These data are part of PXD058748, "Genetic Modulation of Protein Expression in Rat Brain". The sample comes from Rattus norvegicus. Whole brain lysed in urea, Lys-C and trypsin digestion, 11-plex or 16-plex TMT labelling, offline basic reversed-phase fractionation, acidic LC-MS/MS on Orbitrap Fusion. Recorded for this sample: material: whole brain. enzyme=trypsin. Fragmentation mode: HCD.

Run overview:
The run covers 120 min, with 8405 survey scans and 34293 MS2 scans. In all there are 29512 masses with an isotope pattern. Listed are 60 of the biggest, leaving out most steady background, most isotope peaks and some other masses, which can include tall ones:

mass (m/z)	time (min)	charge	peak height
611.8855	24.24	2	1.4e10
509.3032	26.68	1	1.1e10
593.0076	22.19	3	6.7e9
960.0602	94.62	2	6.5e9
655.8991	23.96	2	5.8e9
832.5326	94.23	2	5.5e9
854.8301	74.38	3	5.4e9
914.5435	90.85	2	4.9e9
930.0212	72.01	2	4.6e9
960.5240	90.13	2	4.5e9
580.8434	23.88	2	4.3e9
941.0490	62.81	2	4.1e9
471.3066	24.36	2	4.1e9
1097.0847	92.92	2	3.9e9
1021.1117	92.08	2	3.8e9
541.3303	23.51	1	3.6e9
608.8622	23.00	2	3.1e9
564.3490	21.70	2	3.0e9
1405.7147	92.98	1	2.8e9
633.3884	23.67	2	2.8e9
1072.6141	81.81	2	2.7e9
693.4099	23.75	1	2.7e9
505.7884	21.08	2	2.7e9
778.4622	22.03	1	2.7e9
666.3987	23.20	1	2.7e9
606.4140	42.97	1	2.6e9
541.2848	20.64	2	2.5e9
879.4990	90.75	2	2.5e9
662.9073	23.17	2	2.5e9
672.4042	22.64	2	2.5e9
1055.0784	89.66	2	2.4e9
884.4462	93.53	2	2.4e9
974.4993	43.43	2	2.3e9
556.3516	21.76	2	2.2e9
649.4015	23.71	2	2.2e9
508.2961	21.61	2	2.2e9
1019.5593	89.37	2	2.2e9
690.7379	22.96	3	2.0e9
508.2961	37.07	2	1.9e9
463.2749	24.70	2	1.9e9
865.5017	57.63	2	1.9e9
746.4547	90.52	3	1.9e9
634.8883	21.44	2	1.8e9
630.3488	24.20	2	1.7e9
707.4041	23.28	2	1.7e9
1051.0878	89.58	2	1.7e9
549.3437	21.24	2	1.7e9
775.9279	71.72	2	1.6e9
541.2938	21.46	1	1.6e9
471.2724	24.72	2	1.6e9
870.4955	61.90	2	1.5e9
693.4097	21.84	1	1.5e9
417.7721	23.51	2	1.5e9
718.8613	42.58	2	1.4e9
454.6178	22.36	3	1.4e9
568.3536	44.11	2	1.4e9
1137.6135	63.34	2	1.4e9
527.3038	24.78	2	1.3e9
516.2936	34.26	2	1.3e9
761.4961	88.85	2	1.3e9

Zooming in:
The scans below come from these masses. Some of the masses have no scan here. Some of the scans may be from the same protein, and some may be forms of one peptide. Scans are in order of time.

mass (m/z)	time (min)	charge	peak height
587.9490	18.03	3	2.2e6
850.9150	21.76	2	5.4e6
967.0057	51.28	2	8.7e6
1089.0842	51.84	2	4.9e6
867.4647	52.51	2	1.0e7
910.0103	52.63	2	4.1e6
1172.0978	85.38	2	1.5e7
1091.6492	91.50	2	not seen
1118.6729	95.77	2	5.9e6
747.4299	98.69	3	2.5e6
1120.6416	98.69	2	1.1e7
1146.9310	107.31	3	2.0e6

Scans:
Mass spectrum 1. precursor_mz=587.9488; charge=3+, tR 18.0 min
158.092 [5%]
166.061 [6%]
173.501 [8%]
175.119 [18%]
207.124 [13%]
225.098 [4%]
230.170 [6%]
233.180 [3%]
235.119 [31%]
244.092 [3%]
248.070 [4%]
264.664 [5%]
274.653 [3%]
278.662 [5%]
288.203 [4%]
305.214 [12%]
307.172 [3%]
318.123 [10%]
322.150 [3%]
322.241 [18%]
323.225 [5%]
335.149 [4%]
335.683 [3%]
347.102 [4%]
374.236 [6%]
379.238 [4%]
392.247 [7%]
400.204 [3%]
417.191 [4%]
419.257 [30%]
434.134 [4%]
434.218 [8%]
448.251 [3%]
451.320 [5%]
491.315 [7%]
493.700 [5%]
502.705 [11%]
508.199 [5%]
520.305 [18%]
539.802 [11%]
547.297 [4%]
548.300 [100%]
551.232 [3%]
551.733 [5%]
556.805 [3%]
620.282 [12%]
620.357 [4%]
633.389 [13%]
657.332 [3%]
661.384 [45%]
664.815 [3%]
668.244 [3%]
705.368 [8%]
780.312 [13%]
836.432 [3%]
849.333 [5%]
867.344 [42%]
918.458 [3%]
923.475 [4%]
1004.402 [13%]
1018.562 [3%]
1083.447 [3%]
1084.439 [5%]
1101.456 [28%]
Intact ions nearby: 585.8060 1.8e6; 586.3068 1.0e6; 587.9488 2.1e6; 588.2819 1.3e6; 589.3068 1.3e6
Identified fragments: y1 +R = 175.119; y2 +C(cam) = 335.149; y3 +V = 434.218; y5 +GE = 620.282; y6 +C(cam) = 780.312; y7 +S = 867.344; y8 +H = 1004.402; y8^2+ = 502.705; y9 +P = 1101.456; y9^2+ = 551.232; b1 +(tmtpro)-N = 419.257; b2 +E = 548.300; b3 +I = 661.384; b5^2+ +PH = 448.251; b9^2+ = 664.815; y1-NH3 = 158.092; y2-NH3 = 318.123; y3-NH3 = 417.191; y7-H2O = 849.333; y8-H2O^2+ = 493.700; y9-H2O = 1083.447; y9-NH3 = 1084.439; a2 = 520.305; a3 = 633.389; int PH-CO = 207.124; int HS = 225.098; int PH = 235.119; int SC(cam) = 248.070; int PHS = 322.150; int C(cam)GE = 347.102; int SC(cam)GE = 434.134; int PHSC(cam)GE = 668.244; cleaved tag = 305.214
Potential peptides:
1) (tmtpro)-NEIPHSC(cam)GEVC(cam)R (prob. 0.99)
From: Nuclear transcription factor, X-box binding 1 (Nfx1, A0ABK0M1C8)

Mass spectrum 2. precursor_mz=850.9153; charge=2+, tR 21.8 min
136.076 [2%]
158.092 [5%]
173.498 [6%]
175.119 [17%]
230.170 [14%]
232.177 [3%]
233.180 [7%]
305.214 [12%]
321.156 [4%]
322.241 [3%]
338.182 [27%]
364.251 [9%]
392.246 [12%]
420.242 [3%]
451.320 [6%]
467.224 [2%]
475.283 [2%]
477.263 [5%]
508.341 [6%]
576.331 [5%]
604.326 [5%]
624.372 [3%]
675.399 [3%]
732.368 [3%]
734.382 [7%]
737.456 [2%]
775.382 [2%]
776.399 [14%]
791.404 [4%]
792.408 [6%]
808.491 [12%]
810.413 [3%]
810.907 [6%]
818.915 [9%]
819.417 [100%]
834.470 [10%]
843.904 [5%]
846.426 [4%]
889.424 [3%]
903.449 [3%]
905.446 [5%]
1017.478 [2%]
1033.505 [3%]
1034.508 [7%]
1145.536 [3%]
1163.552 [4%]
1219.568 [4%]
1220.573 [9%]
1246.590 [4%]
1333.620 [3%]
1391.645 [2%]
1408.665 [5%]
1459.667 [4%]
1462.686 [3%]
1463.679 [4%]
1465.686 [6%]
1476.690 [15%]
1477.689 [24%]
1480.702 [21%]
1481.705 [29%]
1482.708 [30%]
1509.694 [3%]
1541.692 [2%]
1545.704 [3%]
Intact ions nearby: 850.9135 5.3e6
Identified fragments: y1 +R = 175.119; y2 +Y = 338.182; y3 +E = 467.224; y6 +PGL = 734.382; y7 +G = 791.404; y8 +N = 905.446; y9 +Q = 1033.505; b1 +(tmtpro)-S = 392.246; y1-NH3 = 158.092; y2-NH3 = 321.156; b2-CH4SO = 475.283; b3-CH4SO = 604.326; b5-CH4SO = 846.426; b6-CH4SO = 903.449; b11-NH3 = 1509.694; a1 = 364.251; precursor-CH4SO^2+ = 818.915; immonium Y = 136.076; cleaved tag = 305.214
Potential peptides:
1) (tmtpro)-SM(ox)EQNGPGLEYR (prob. 0.99)
From: Neural cell adhesion molecule L1-like protein (Chl1, M0RC17)

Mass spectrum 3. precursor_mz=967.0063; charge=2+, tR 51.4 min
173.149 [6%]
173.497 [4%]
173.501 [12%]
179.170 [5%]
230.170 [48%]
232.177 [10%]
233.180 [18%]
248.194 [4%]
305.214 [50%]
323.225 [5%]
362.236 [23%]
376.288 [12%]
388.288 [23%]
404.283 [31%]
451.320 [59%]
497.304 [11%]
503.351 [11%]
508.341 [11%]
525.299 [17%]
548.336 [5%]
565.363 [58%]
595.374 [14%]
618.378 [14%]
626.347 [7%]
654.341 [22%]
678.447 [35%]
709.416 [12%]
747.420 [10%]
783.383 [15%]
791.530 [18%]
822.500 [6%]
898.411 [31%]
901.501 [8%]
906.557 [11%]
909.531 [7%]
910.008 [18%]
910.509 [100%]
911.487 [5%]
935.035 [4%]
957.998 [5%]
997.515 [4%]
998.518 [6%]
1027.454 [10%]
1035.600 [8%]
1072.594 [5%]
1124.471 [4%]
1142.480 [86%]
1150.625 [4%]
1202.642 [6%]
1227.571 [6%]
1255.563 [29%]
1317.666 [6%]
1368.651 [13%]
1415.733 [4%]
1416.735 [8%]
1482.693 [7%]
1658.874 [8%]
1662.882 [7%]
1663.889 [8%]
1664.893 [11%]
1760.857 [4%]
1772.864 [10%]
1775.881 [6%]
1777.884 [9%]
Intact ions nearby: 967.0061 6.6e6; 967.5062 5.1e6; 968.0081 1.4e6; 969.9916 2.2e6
Identified fragments: y1 +K(tmtpro) = 451.320; y2 +N = 565.363; y3 +I = 678.447; y4 +I = 791.530; y5 +D = 906.557; y6 +E = 1035.600; y7 +D = 1150.625; b1 +(tmtpro)-G = 362.236; b2 +Y = 525.299; b3 +E = 654.341; b4 +E = 783.383; b5 +D = 898.411; b6 +E = 1027.454; b7 +D = 1142.480; b8 +I = 1255.563; b9 +I = 1368.651; b10 +N = 1482.693; y2-NH3 = 548.336; b7-H2O = 1124.471; a2 = 497.304; a3 = 626.347; a8 = 1227.571; precursor-H2O^2+ = 957.998; cleaved tag = 305.214
Potential peptides:
1) (tmtpro)-GYEEDEDIINK(tmtpro) (prob. 0.99)
From: Torsin-1A (Tor1a, Q68G38)

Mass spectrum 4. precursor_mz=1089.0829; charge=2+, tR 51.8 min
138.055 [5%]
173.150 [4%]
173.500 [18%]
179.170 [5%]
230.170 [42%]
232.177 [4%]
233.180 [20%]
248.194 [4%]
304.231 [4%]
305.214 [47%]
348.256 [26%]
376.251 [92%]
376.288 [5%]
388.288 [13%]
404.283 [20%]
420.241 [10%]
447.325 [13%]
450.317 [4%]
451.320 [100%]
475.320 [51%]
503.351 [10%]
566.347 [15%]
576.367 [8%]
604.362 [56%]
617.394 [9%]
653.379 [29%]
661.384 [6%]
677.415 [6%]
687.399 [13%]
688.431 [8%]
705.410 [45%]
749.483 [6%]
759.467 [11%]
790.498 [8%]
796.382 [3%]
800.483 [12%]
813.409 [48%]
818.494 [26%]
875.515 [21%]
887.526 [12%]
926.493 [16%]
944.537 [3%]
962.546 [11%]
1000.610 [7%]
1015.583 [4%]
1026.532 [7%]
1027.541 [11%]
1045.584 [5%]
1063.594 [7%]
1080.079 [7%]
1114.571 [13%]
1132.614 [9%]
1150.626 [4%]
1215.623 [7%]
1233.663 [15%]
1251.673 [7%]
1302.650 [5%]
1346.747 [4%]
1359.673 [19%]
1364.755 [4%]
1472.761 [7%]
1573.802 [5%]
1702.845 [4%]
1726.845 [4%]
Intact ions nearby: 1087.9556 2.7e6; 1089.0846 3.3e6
Identified fragments: y1 +K(tmtpro) = 451.320; y2 +D = 566.347; y3 +S = 653.379; y4 +C(cam) = 813.409; y10 = 1573.802; y11 +E = 1702.845; b2 +(tmtpro)-LG = 475.320; b3 +E = 604.362; b9 = 1364.755; b12 +C(cam)SD = 1726.845; y4-NH3 = 796.382; b9-H2O = 1346.747; a2 = 447.325; a3 = 576.367; precursor-H2O^2+ = 1080.079; cleaved tag = 305.214
Potential peptides:
1) (tmtpro)-LGERLRTM(ox)SC(cam)SDK(tmtpro) (prob. 0.55)
From: Double-stranded RNA-specific adenosine deaminase (Adar, P55266), if the peptide is right

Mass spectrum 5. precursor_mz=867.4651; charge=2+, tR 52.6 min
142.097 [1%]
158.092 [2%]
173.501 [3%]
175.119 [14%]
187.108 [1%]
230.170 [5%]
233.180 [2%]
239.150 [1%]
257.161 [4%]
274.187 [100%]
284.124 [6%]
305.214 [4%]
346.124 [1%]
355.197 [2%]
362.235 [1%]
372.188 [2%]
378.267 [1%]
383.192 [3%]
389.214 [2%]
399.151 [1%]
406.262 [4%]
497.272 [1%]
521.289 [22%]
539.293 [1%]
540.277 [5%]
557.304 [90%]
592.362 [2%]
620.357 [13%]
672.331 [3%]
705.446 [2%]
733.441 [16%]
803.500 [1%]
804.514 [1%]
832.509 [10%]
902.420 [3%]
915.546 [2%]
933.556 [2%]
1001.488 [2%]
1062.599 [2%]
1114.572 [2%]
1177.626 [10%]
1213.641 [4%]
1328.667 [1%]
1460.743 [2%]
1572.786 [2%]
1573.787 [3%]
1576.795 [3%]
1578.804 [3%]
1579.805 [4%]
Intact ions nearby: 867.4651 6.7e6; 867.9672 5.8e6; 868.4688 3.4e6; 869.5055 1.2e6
Identified fragments: y1 +R = 175.119; y2 +V = 274.187; y3 +D = 389.214; y5 +PA = 557.304; y6 +D = 672.331; y8 +TE = 902.420; y9 +V = 1001.488; y10 +L = 1114.572; y11 +V = 1213.641; y12 +D = 1328.667; b1 +(tmtpro)-T = 406.262; b2 +D = 521.289; b3 +V = 620.357; b4 +L = 733.441; b5 +V = 832.509; b6 +T = 933.556; b7 +E = 1062.599; b8 +D = 1177.626; b11 +PAD = 1460.743; y1-NH3 = 158.092; y2-NH3 = 257.161; y3-NH3 = 372.188; y5-H2O = 539.293; y5-NH3 = 540.277; b6-H2O = 915.546; a1 = 378.267; a3 = 592.362; a4 = 705.446; a5 = 804.514; int DPA = 284.124; int TED = 346.124; int PADV = 383.192; int DPAD = 399.151; cleaved tag = 305.214
Potential peptides:
1) (tmtpro)-TDVLVTEDPADVR (prob. 0.99)
From: Astrotactin-2 (Astn2, A0A096MK06)

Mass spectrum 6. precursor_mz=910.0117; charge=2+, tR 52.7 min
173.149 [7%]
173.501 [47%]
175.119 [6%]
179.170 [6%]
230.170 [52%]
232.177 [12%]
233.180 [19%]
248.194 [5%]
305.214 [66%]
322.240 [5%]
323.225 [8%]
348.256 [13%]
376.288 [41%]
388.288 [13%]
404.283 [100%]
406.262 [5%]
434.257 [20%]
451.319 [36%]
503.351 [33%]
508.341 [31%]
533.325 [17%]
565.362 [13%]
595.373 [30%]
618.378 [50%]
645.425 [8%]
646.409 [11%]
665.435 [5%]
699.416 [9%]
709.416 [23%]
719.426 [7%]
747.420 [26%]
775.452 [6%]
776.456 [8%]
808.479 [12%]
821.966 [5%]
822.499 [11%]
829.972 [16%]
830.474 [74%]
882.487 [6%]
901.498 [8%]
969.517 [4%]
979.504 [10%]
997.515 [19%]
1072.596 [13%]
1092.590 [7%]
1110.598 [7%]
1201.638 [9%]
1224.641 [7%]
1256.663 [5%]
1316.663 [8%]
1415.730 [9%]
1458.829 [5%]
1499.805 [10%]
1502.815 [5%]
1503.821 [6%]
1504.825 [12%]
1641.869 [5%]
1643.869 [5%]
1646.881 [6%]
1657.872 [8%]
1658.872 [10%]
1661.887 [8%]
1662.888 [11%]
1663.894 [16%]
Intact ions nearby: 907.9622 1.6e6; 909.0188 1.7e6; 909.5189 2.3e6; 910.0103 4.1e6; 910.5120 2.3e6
Identified fragments: y1 +K(tmtpro) = 451.319; y2 +G = 508.341; y3 +S = 595.373; y4 +N = 709.416; y5 +L = 822.499; y7 +YS = 1072.596; y8 +E = 1201.638; y9 +D = 1316.663; y10 +V = 1415.730; b1 +(tmtpro)-V = 404.283; b2 +V = 503.351; b3 +D = 618.378; b4 +E = 747.420; b6 +YS = 997.515; b7 +L = 1110.598; b8 +N = 1224.641; b6-H2O = 979.504; b7-H2O = 1092.590; a1 = 376.288; a4 = 719.426; a6 = 969.517; precursor-NH3^2+ = 901.498; cleaved tag = 305.214
Potential peptides:
1) (tmtpro)-VVDEYSLNSGK(tmtpro) (prob. 0.99)
From: Hexokinase-1 (Hk1, P05708)

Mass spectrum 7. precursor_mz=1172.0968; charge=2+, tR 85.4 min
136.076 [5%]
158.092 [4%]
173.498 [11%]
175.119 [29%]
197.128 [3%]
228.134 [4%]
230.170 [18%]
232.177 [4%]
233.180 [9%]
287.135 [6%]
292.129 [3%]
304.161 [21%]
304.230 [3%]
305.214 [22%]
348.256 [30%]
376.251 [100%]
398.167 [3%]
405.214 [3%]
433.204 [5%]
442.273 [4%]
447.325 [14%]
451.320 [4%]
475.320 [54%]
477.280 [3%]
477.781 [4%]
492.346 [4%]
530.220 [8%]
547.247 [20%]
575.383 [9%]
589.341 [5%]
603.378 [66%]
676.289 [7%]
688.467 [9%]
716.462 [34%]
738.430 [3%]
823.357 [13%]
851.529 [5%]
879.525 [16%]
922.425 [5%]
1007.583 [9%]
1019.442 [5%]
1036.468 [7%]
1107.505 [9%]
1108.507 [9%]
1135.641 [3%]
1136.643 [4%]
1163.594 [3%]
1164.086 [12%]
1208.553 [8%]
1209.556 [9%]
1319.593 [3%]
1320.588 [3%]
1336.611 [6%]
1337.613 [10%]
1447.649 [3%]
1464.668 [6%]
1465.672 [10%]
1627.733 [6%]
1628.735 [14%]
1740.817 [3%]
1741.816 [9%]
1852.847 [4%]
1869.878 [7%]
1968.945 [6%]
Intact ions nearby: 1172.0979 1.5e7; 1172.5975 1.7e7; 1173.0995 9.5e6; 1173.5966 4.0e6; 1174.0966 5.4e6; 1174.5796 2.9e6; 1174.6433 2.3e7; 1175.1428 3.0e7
Identified fragments: y1 +R = 175.119; y2 +E = 304.161; y3 +E = 433.204; y4 +N = 547.247; y5 +E = 676.289; y6 +F = 823.357; y7 +V = 922.425; y8 +N = 1036.468; y9 +A = 1107.505; y10 +T = 1208.553; y11 +Q = 1336.611; y12 +Q = 1464.668; y13 +Y = 1627.733; y14 +L = 1740.817; b1 +(tmtpro)-A = 376.251; b2 +V = 475.320; b3 +Q = 603.378; b4 +L = 716.462; b5 +Y = 879.525; b6 +Q = 1007.583; b7 +Q = 1135.641; y1-NH3 = 158.092; y2-NH3 = 287.135; y4-NH3 = 530.220; y8-NH3 = 1019.442; y11-NH3 = 1319.593; y12-NH3 = 1447.649; a1 = 348.256; a2 = 447.325; a3 = 575.383; a4 = 688.467; a5 = 851.529; precursor-NH3^2+ = 1163.594; int VQ = 228.134; int YQ = 292.129; int QLY = 405.214; immonium Y = 136.076; cleaved tag = 305.214; y9 isotope = 1108.507; b7 isotope = 1136.643; y10 isotope = 1209.556; y11-NH3 isotope = 1320.588; y11 isotope = 1337.613; y12 isotope = 1465.672
Potential peptides:
1) (tmtpro)-AVQLYQQTANVFENEER (prob. 0.99)
From: Gamma-soluble NSF attachment protein (Napg, A6IXL2)

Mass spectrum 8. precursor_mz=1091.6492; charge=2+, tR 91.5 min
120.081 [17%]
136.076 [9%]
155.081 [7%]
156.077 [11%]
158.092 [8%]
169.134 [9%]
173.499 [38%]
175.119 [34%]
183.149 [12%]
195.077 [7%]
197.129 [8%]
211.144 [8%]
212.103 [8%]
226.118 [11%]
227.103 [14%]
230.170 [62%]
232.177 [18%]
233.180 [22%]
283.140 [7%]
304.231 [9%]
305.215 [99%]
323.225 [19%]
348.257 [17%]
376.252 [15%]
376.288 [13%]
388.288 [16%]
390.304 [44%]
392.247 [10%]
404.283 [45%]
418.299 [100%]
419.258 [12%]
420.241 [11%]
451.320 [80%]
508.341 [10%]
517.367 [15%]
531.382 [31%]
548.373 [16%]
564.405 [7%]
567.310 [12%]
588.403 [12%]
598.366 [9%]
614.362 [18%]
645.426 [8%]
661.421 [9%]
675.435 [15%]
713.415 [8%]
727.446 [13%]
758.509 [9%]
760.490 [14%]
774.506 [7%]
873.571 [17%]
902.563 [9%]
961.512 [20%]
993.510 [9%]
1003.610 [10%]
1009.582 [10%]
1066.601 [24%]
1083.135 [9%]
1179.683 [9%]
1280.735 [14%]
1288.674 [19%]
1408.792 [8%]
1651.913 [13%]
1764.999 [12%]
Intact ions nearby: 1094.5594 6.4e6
Identified fragments: y1 +R = 175.119; y5 = 614.362; y6 +L = 727.446; y9 +PAN = 1009.582; y10 +G = 1066.601; y11 +L = 1179.683; y12 +T = 1280.735; y13 +Q = 1408.792; y16 +GSV = 1651.913; y17 +I = 1764.999; b1 +(tmtpro)-I = 418.299; b2 +I = 531.382; b3 +G = 588.403; b4 +S = 675.435; b5 +V = 774.506; b6 +Q = 902.563; b7 +T = 1003.610; y1-NH3 = 158.092; a1 = 390.304; precursor-NH3^2+ = 1083.135; int GPA = 226.118; int PAN = 283.140; cleaved tag = 305.215
Potential peptides:
1) (tmtpro)-IIGSVQTLGPANLPLTQR (prob. 0.99)
From: Angiotensin-converting enzyme (Ace, P47820)

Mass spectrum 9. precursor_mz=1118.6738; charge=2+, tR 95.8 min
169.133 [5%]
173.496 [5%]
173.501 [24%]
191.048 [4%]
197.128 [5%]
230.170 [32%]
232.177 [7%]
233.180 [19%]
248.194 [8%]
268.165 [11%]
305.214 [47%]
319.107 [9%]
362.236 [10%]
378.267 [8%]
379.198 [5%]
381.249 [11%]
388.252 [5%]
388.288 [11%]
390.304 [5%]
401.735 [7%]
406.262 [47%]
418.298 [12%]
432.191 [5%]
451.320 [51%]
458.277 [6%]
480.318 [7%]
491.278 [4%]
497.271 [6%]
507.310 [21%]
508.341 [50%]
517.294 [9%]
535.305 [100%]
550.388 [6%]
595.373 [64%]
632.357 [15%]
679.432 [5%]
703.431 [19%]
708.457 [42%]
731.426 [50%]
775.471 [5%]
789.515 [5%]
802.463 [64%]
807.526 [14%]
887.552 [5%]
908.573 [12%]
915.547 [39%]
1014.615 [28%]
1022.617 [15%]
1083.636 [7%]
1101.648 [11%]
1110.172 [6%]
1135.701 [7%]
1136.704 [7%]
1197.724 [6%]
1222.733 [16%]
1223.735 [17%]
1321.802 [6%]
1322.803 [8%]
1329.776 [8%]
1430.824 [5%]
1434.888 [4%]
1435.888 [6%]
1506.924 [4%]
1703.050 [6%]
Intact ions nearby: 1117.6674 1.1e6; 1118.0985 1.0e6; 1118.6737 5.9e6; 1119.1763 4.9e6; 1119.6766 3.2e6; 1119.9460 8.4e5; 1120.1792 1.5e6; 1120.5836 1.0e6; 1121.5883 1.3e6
Identified fragments: y1 +K(tmtpro) = 451.320; y2 +G = 508.341; y3 +S = 595.373; y4 +L = 708.457; y5 +V = 807.526; y6 +T = 908.573; y7 +N = 1022.617; y8 +L = 1135.701; y9 +S = 1222.733; y10 +V = 1321.802; y11 +L = 1434.888; b1 +(tmtpro)-T = 406.262; b2 +E = 535.305; b3 +P = 632.357; b4 +V = 731.426; b5 +A = 802.463; b6 +L = 915.547; b7 +V = 1014.615; b8 +S = 1101.648; y5-H2O = 789.515; b2-H2O = 517.294; b8-H2O = 1083.636; a1 = 378.267; a2 = 507.310; a4 = 703.431; a6 = 887.552; int PV-CO = 169.133; int PV = 197.128; int PVA = 268.165; int PVAL = 381.249; int PVALV = 480.318; cleaved tag = 305.214; y8 isotope = 1136.704; y9 isotope = 1223.735; y10 isotope = 1322.803; y11 isotope = 1435.888
Potential peptides:
1) (tmtpro)-TEPVALVSLNTVLSGK(tmtpro) (prob. 0.99)
From: Leukemia inhibitory factor receptor (Lifr, O70535)

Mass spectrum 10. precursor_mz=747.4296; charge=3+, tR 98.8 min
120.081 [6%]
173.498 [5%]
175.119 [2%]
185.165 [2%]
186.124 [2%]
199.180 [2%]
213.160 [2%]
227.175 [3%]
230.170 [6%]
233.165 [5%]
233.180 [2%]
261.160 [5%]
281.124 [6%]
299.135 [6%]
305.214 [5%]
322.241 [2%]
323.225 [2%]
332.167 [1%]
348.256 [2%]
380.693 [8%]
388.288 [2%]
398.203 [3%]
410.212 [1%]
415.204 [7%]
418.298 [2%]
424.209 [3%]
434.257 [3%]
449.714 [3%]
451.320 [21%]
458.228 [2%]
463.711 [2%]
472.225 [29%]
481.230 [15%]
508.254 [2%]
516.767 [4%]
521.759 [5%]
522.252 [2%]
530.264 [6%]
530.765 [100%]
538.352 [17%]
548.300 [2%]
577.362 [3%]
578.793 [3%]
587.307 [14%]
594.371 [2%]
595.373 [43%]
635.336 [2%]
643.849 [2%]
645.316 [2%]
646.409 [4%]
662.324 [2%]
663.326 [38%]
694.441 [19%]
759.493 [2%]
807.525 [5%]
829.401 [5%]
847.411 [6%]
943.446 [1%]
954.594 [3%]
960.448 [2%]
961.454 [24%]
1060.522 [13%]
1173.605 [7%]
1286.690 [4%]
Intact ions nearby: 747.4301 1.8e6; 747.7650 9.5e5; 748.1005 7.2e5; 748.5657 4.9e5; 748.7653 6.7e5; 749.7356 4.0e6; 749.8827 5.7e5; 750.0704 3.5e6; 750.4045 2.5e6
Identified fragments: y1 +K(tmtpro) = 451.320; y2 +S = 538.352; y3 +G = 595.373; y4 +V = 694.441; y5 +L = 807.525; y6 +F = 954.594; b1 +(tmtpro)-E = 434.257; b2 +N = 548.300; b3 +D = 663.326; b5 +PS = 847.411; b6 +N = 961.454; b7 +V = 1060.522; b8 +L = 1173.605; b9 +L = 1286.690; y3-H2O = 577.362; b3-H2O = 645.316; b5-H2O = 829.401; b6-H2O = 943.446; a3 = 635.336; int VL-CO = 185.165; int LL-CO = 199.180; int VL = 213.160; int LL = 227.175; int LF-CO = 233.165; int LF = 261.160; int PSN-H2O = 281.124; int PSN = 299.135; int PSNV = 398.203; immonium F = 120.081; cleaved tag = 305.214
Potential peptides:
1) (tmtpro)-ENDPSNVLLFLVGSK(tmtpro) (prob. 0.99)
From: Ras-related protein Rab-34 (Rab34, Q5U1Y1)

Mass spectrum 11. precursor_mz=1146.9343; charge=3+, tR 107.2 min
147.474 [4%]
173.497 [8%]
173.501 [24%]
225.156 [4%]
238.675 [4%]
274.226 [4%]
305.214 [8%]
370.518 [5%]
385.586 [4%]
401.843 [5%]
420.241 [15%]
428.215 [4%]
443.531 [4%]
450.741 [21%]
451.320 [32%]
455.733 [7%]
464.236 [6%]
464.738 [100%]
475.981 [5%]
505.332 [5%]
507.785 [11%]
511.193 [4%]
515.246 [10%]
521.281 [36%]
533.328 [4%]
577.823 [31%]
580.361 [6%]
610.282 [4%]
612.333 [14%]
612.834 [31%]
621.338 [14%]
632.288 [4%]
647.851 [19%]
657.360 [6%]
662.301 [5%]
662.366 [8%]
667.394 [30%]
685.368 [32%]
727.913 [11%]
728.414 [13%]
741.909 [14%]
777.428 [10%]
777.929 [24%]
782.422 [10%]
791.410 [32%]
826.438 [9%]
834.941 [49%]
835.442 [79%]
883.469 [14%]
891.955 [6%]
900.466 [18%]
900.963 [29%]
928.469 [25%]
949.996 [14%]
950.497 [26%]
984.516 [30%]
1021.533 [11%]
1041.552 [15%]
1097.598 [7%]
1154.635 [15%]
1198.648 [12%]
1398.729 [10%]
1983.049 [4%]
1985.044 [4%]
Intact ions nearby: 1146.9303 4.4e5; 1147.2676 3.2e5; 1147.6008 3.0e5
Identified fragments: y1 +K(tmtpro) = 451.320; y2 +E = 580.361; y3 +S = 667.394; y4 +D = 782.422; y5 +T = 883.469; y6 +T = 984.516; y7 +I = 1097.598; y8 +T = 1198.648; y10 +AE = 1398.729; b1 +(tmtpro)-D = 420.241; b2 +L = 533.328; b3 +E = 662.366; b4 +E = 791.410; b5 +H = 928.469; b5^2+ = 464.738; b6 +I = 1041.552; b6^2+ = 521.281; b7 +I = 1154.635; b7^2+ = 577.823; b8^2+ +S = 621.338; b10^2+ +AG = 685.368; b11^2+ +L = 741.909; b12^2+ +A = 777.428; b13^2+ +D = 834.941; b14^2+ +M = 900.466; b15^2+ +V = 949.996; b5-H2O^2+ = 455.733; b8-H2O^2+ = 612.333; b9-H2O^2+ = 647.851; a2 = 505.332; cleaved tag = 305.214; b13^2+ isotope = 835.442; b14^2+ isotope = 900.963; b15^2+ isotope = 950.497
Potential peptides:
1) (tmtpro)-DLEEHIISAGLADMVAAAETITTDSEK(tmtpro) (prob. 0.99)
From: Cullin-5 (Cul5, Q9JJ31)

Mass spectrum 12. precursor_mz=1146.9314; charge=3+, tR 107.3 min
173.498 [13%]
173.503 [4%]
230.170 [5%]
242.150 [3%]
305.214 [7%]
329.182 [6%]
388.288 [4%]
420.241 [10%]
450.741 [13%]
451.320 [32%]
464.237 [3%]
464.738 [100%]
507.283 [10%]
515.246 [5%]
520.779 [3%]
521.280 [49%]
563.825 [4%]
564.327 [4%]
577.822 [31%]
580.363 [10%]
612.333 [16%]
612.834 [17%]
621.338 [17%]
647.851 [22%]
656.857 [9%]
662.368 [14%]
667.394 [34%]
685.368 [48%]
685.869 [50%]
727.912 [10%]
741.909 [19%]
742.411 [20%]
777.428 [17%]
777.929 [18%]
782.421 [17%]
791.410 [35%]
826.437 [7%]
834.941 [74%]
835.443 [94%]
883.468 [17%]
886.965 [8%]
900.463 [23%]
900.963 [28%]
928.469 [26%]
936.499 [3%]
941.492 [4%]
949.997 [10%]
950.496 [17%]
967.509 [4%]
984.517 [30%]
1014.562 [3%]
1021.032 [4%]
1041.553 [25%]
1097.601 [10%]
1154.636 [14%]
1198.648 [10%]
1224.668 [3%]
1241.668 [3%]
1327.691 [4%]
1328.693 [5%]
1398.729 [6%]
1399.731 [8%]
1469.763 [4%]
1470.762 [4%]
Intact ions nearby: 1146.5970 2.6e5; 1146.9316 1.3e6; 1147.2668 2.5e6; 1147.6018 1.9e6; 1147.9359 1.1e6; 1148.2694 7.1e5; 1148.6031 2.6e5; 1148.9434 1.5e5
The same precursor as scan 11 and at about the same time. Recurring here: that scan's y2, y3, y4, y5, y6, y7, y8 and y10.
Identified fragments: y1 +K(tmtpro) = 451.320; y2 +E = 580.363; y3 +S = 667.394; y4 +D = 782.421; y5 +T = 883.468; y6 +T = 984.517; y7 +I = 1097.601; y8 +T = 1198.648; y9 +E = 1327.691; y10 +A = 1398.729; y11 +A = 1469.763; b1 +(tmtpro)-D = 420.241; b3 +LE = 662.368; b4 +E = 791.410; b5 +H = 928.469; b5^2+ = 464.738; b6 +I = 1041.553; b6^2+ = 521.280; b7 +I = 1154.636; b7^2+ = 577.822; b8 +S = 1241.668; b8^2+ = 621.338; b9^2+ +A = 656.857; b10^2+ +G = 685.368; b11^2+ +L = 741.909; b12^2+ +A = 777.428; b13^2+ +D = 834.941; b14^2+ +M = 900.463; b15^2+ +V = 949.997; b17^2+ +AA = 1021.032; b8-H2O^2+ = 612.333; b9-H2O^2+ = 647.851; int AGL = 242.150; int ISAG = 329.182; cleaved tag = 305.214; b8-H2O^2+ isotope = 612.834; b10^2+ isotope = 685.869; b11^2+ isotope = 742.411; b12^2+ isotope = 777.929; b13^2+ isotope = 835.443; b14^2+ isotope = 900.963; b15^2+ isotope = 950.496; y9 isotope = 1328.693; y10 isotope = 1399.731; y11 isotope = 1470.762
Potential peptides:
1) (tmtpro)-DLEEHIISAGLADMVAAAETITTDSEK(tmtpro) (prob. 0.99)
From: Cullin-5 (Cul5, Q9JJ31)

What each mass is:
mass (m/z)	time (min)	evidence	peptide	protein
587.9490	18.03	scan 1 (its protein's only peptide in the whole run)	(tmtpro)-NEIPHSC(cam)GEVC(cam)R	Nfx1 (rests on one peptide)
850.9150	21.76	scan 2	(tmtpro)-SM(ox)EQNGPGLEYR	Chl1
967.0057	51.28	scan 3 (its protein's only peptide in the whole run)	(tmtpro)-GYEEDEDIINK(tmtpro)	Tor1a (rests on one peptide)
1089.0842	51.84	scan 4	(tmtpro)-LGERLRTM(ox)SC(cam)SDK(tmtpro) (uncertain)	Adar, if the peptide is right
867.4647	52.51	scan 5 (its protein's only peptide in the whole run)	(tmtpro)-TDVLVTEDPADVR	Astn2 (rests on one peptide)
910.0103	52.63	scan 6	(tmtpro)-VVDEYSLNSGK(tmtpro)	Hk1
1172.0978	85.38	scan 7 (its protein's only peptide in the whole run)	(tmtpro)-AVQLYQQTANVFENEER	Napg (rests on one peptide)
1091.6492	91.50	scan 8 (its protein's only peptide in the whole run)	(tmtpro)-IIGSVQTLGPANLPLTQR	Ace (rests on one peptide)
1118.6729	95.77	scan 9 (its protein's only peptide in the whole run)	(tmtpro)-TEPVALVSLNTVLSGK(tmtpro)	Lifr (rests on one peptide)
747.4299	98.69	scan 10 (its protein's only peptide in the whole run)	(tmtpro)-ENDPSNVLLFLVGSK(tmtpro)	Rab34 (rests on one peptide)
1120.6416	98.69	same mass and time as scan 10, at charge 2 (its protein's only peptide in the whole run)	(tmtpro)-ENDPSNVLLFLVGSK(tmtpro)	Rab34 (rests on one peptide)
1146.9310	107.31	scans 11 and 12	(tmtpro)-DLEEHIISAGLADMVAAAETITTDSEK(tmtpro)	Cul5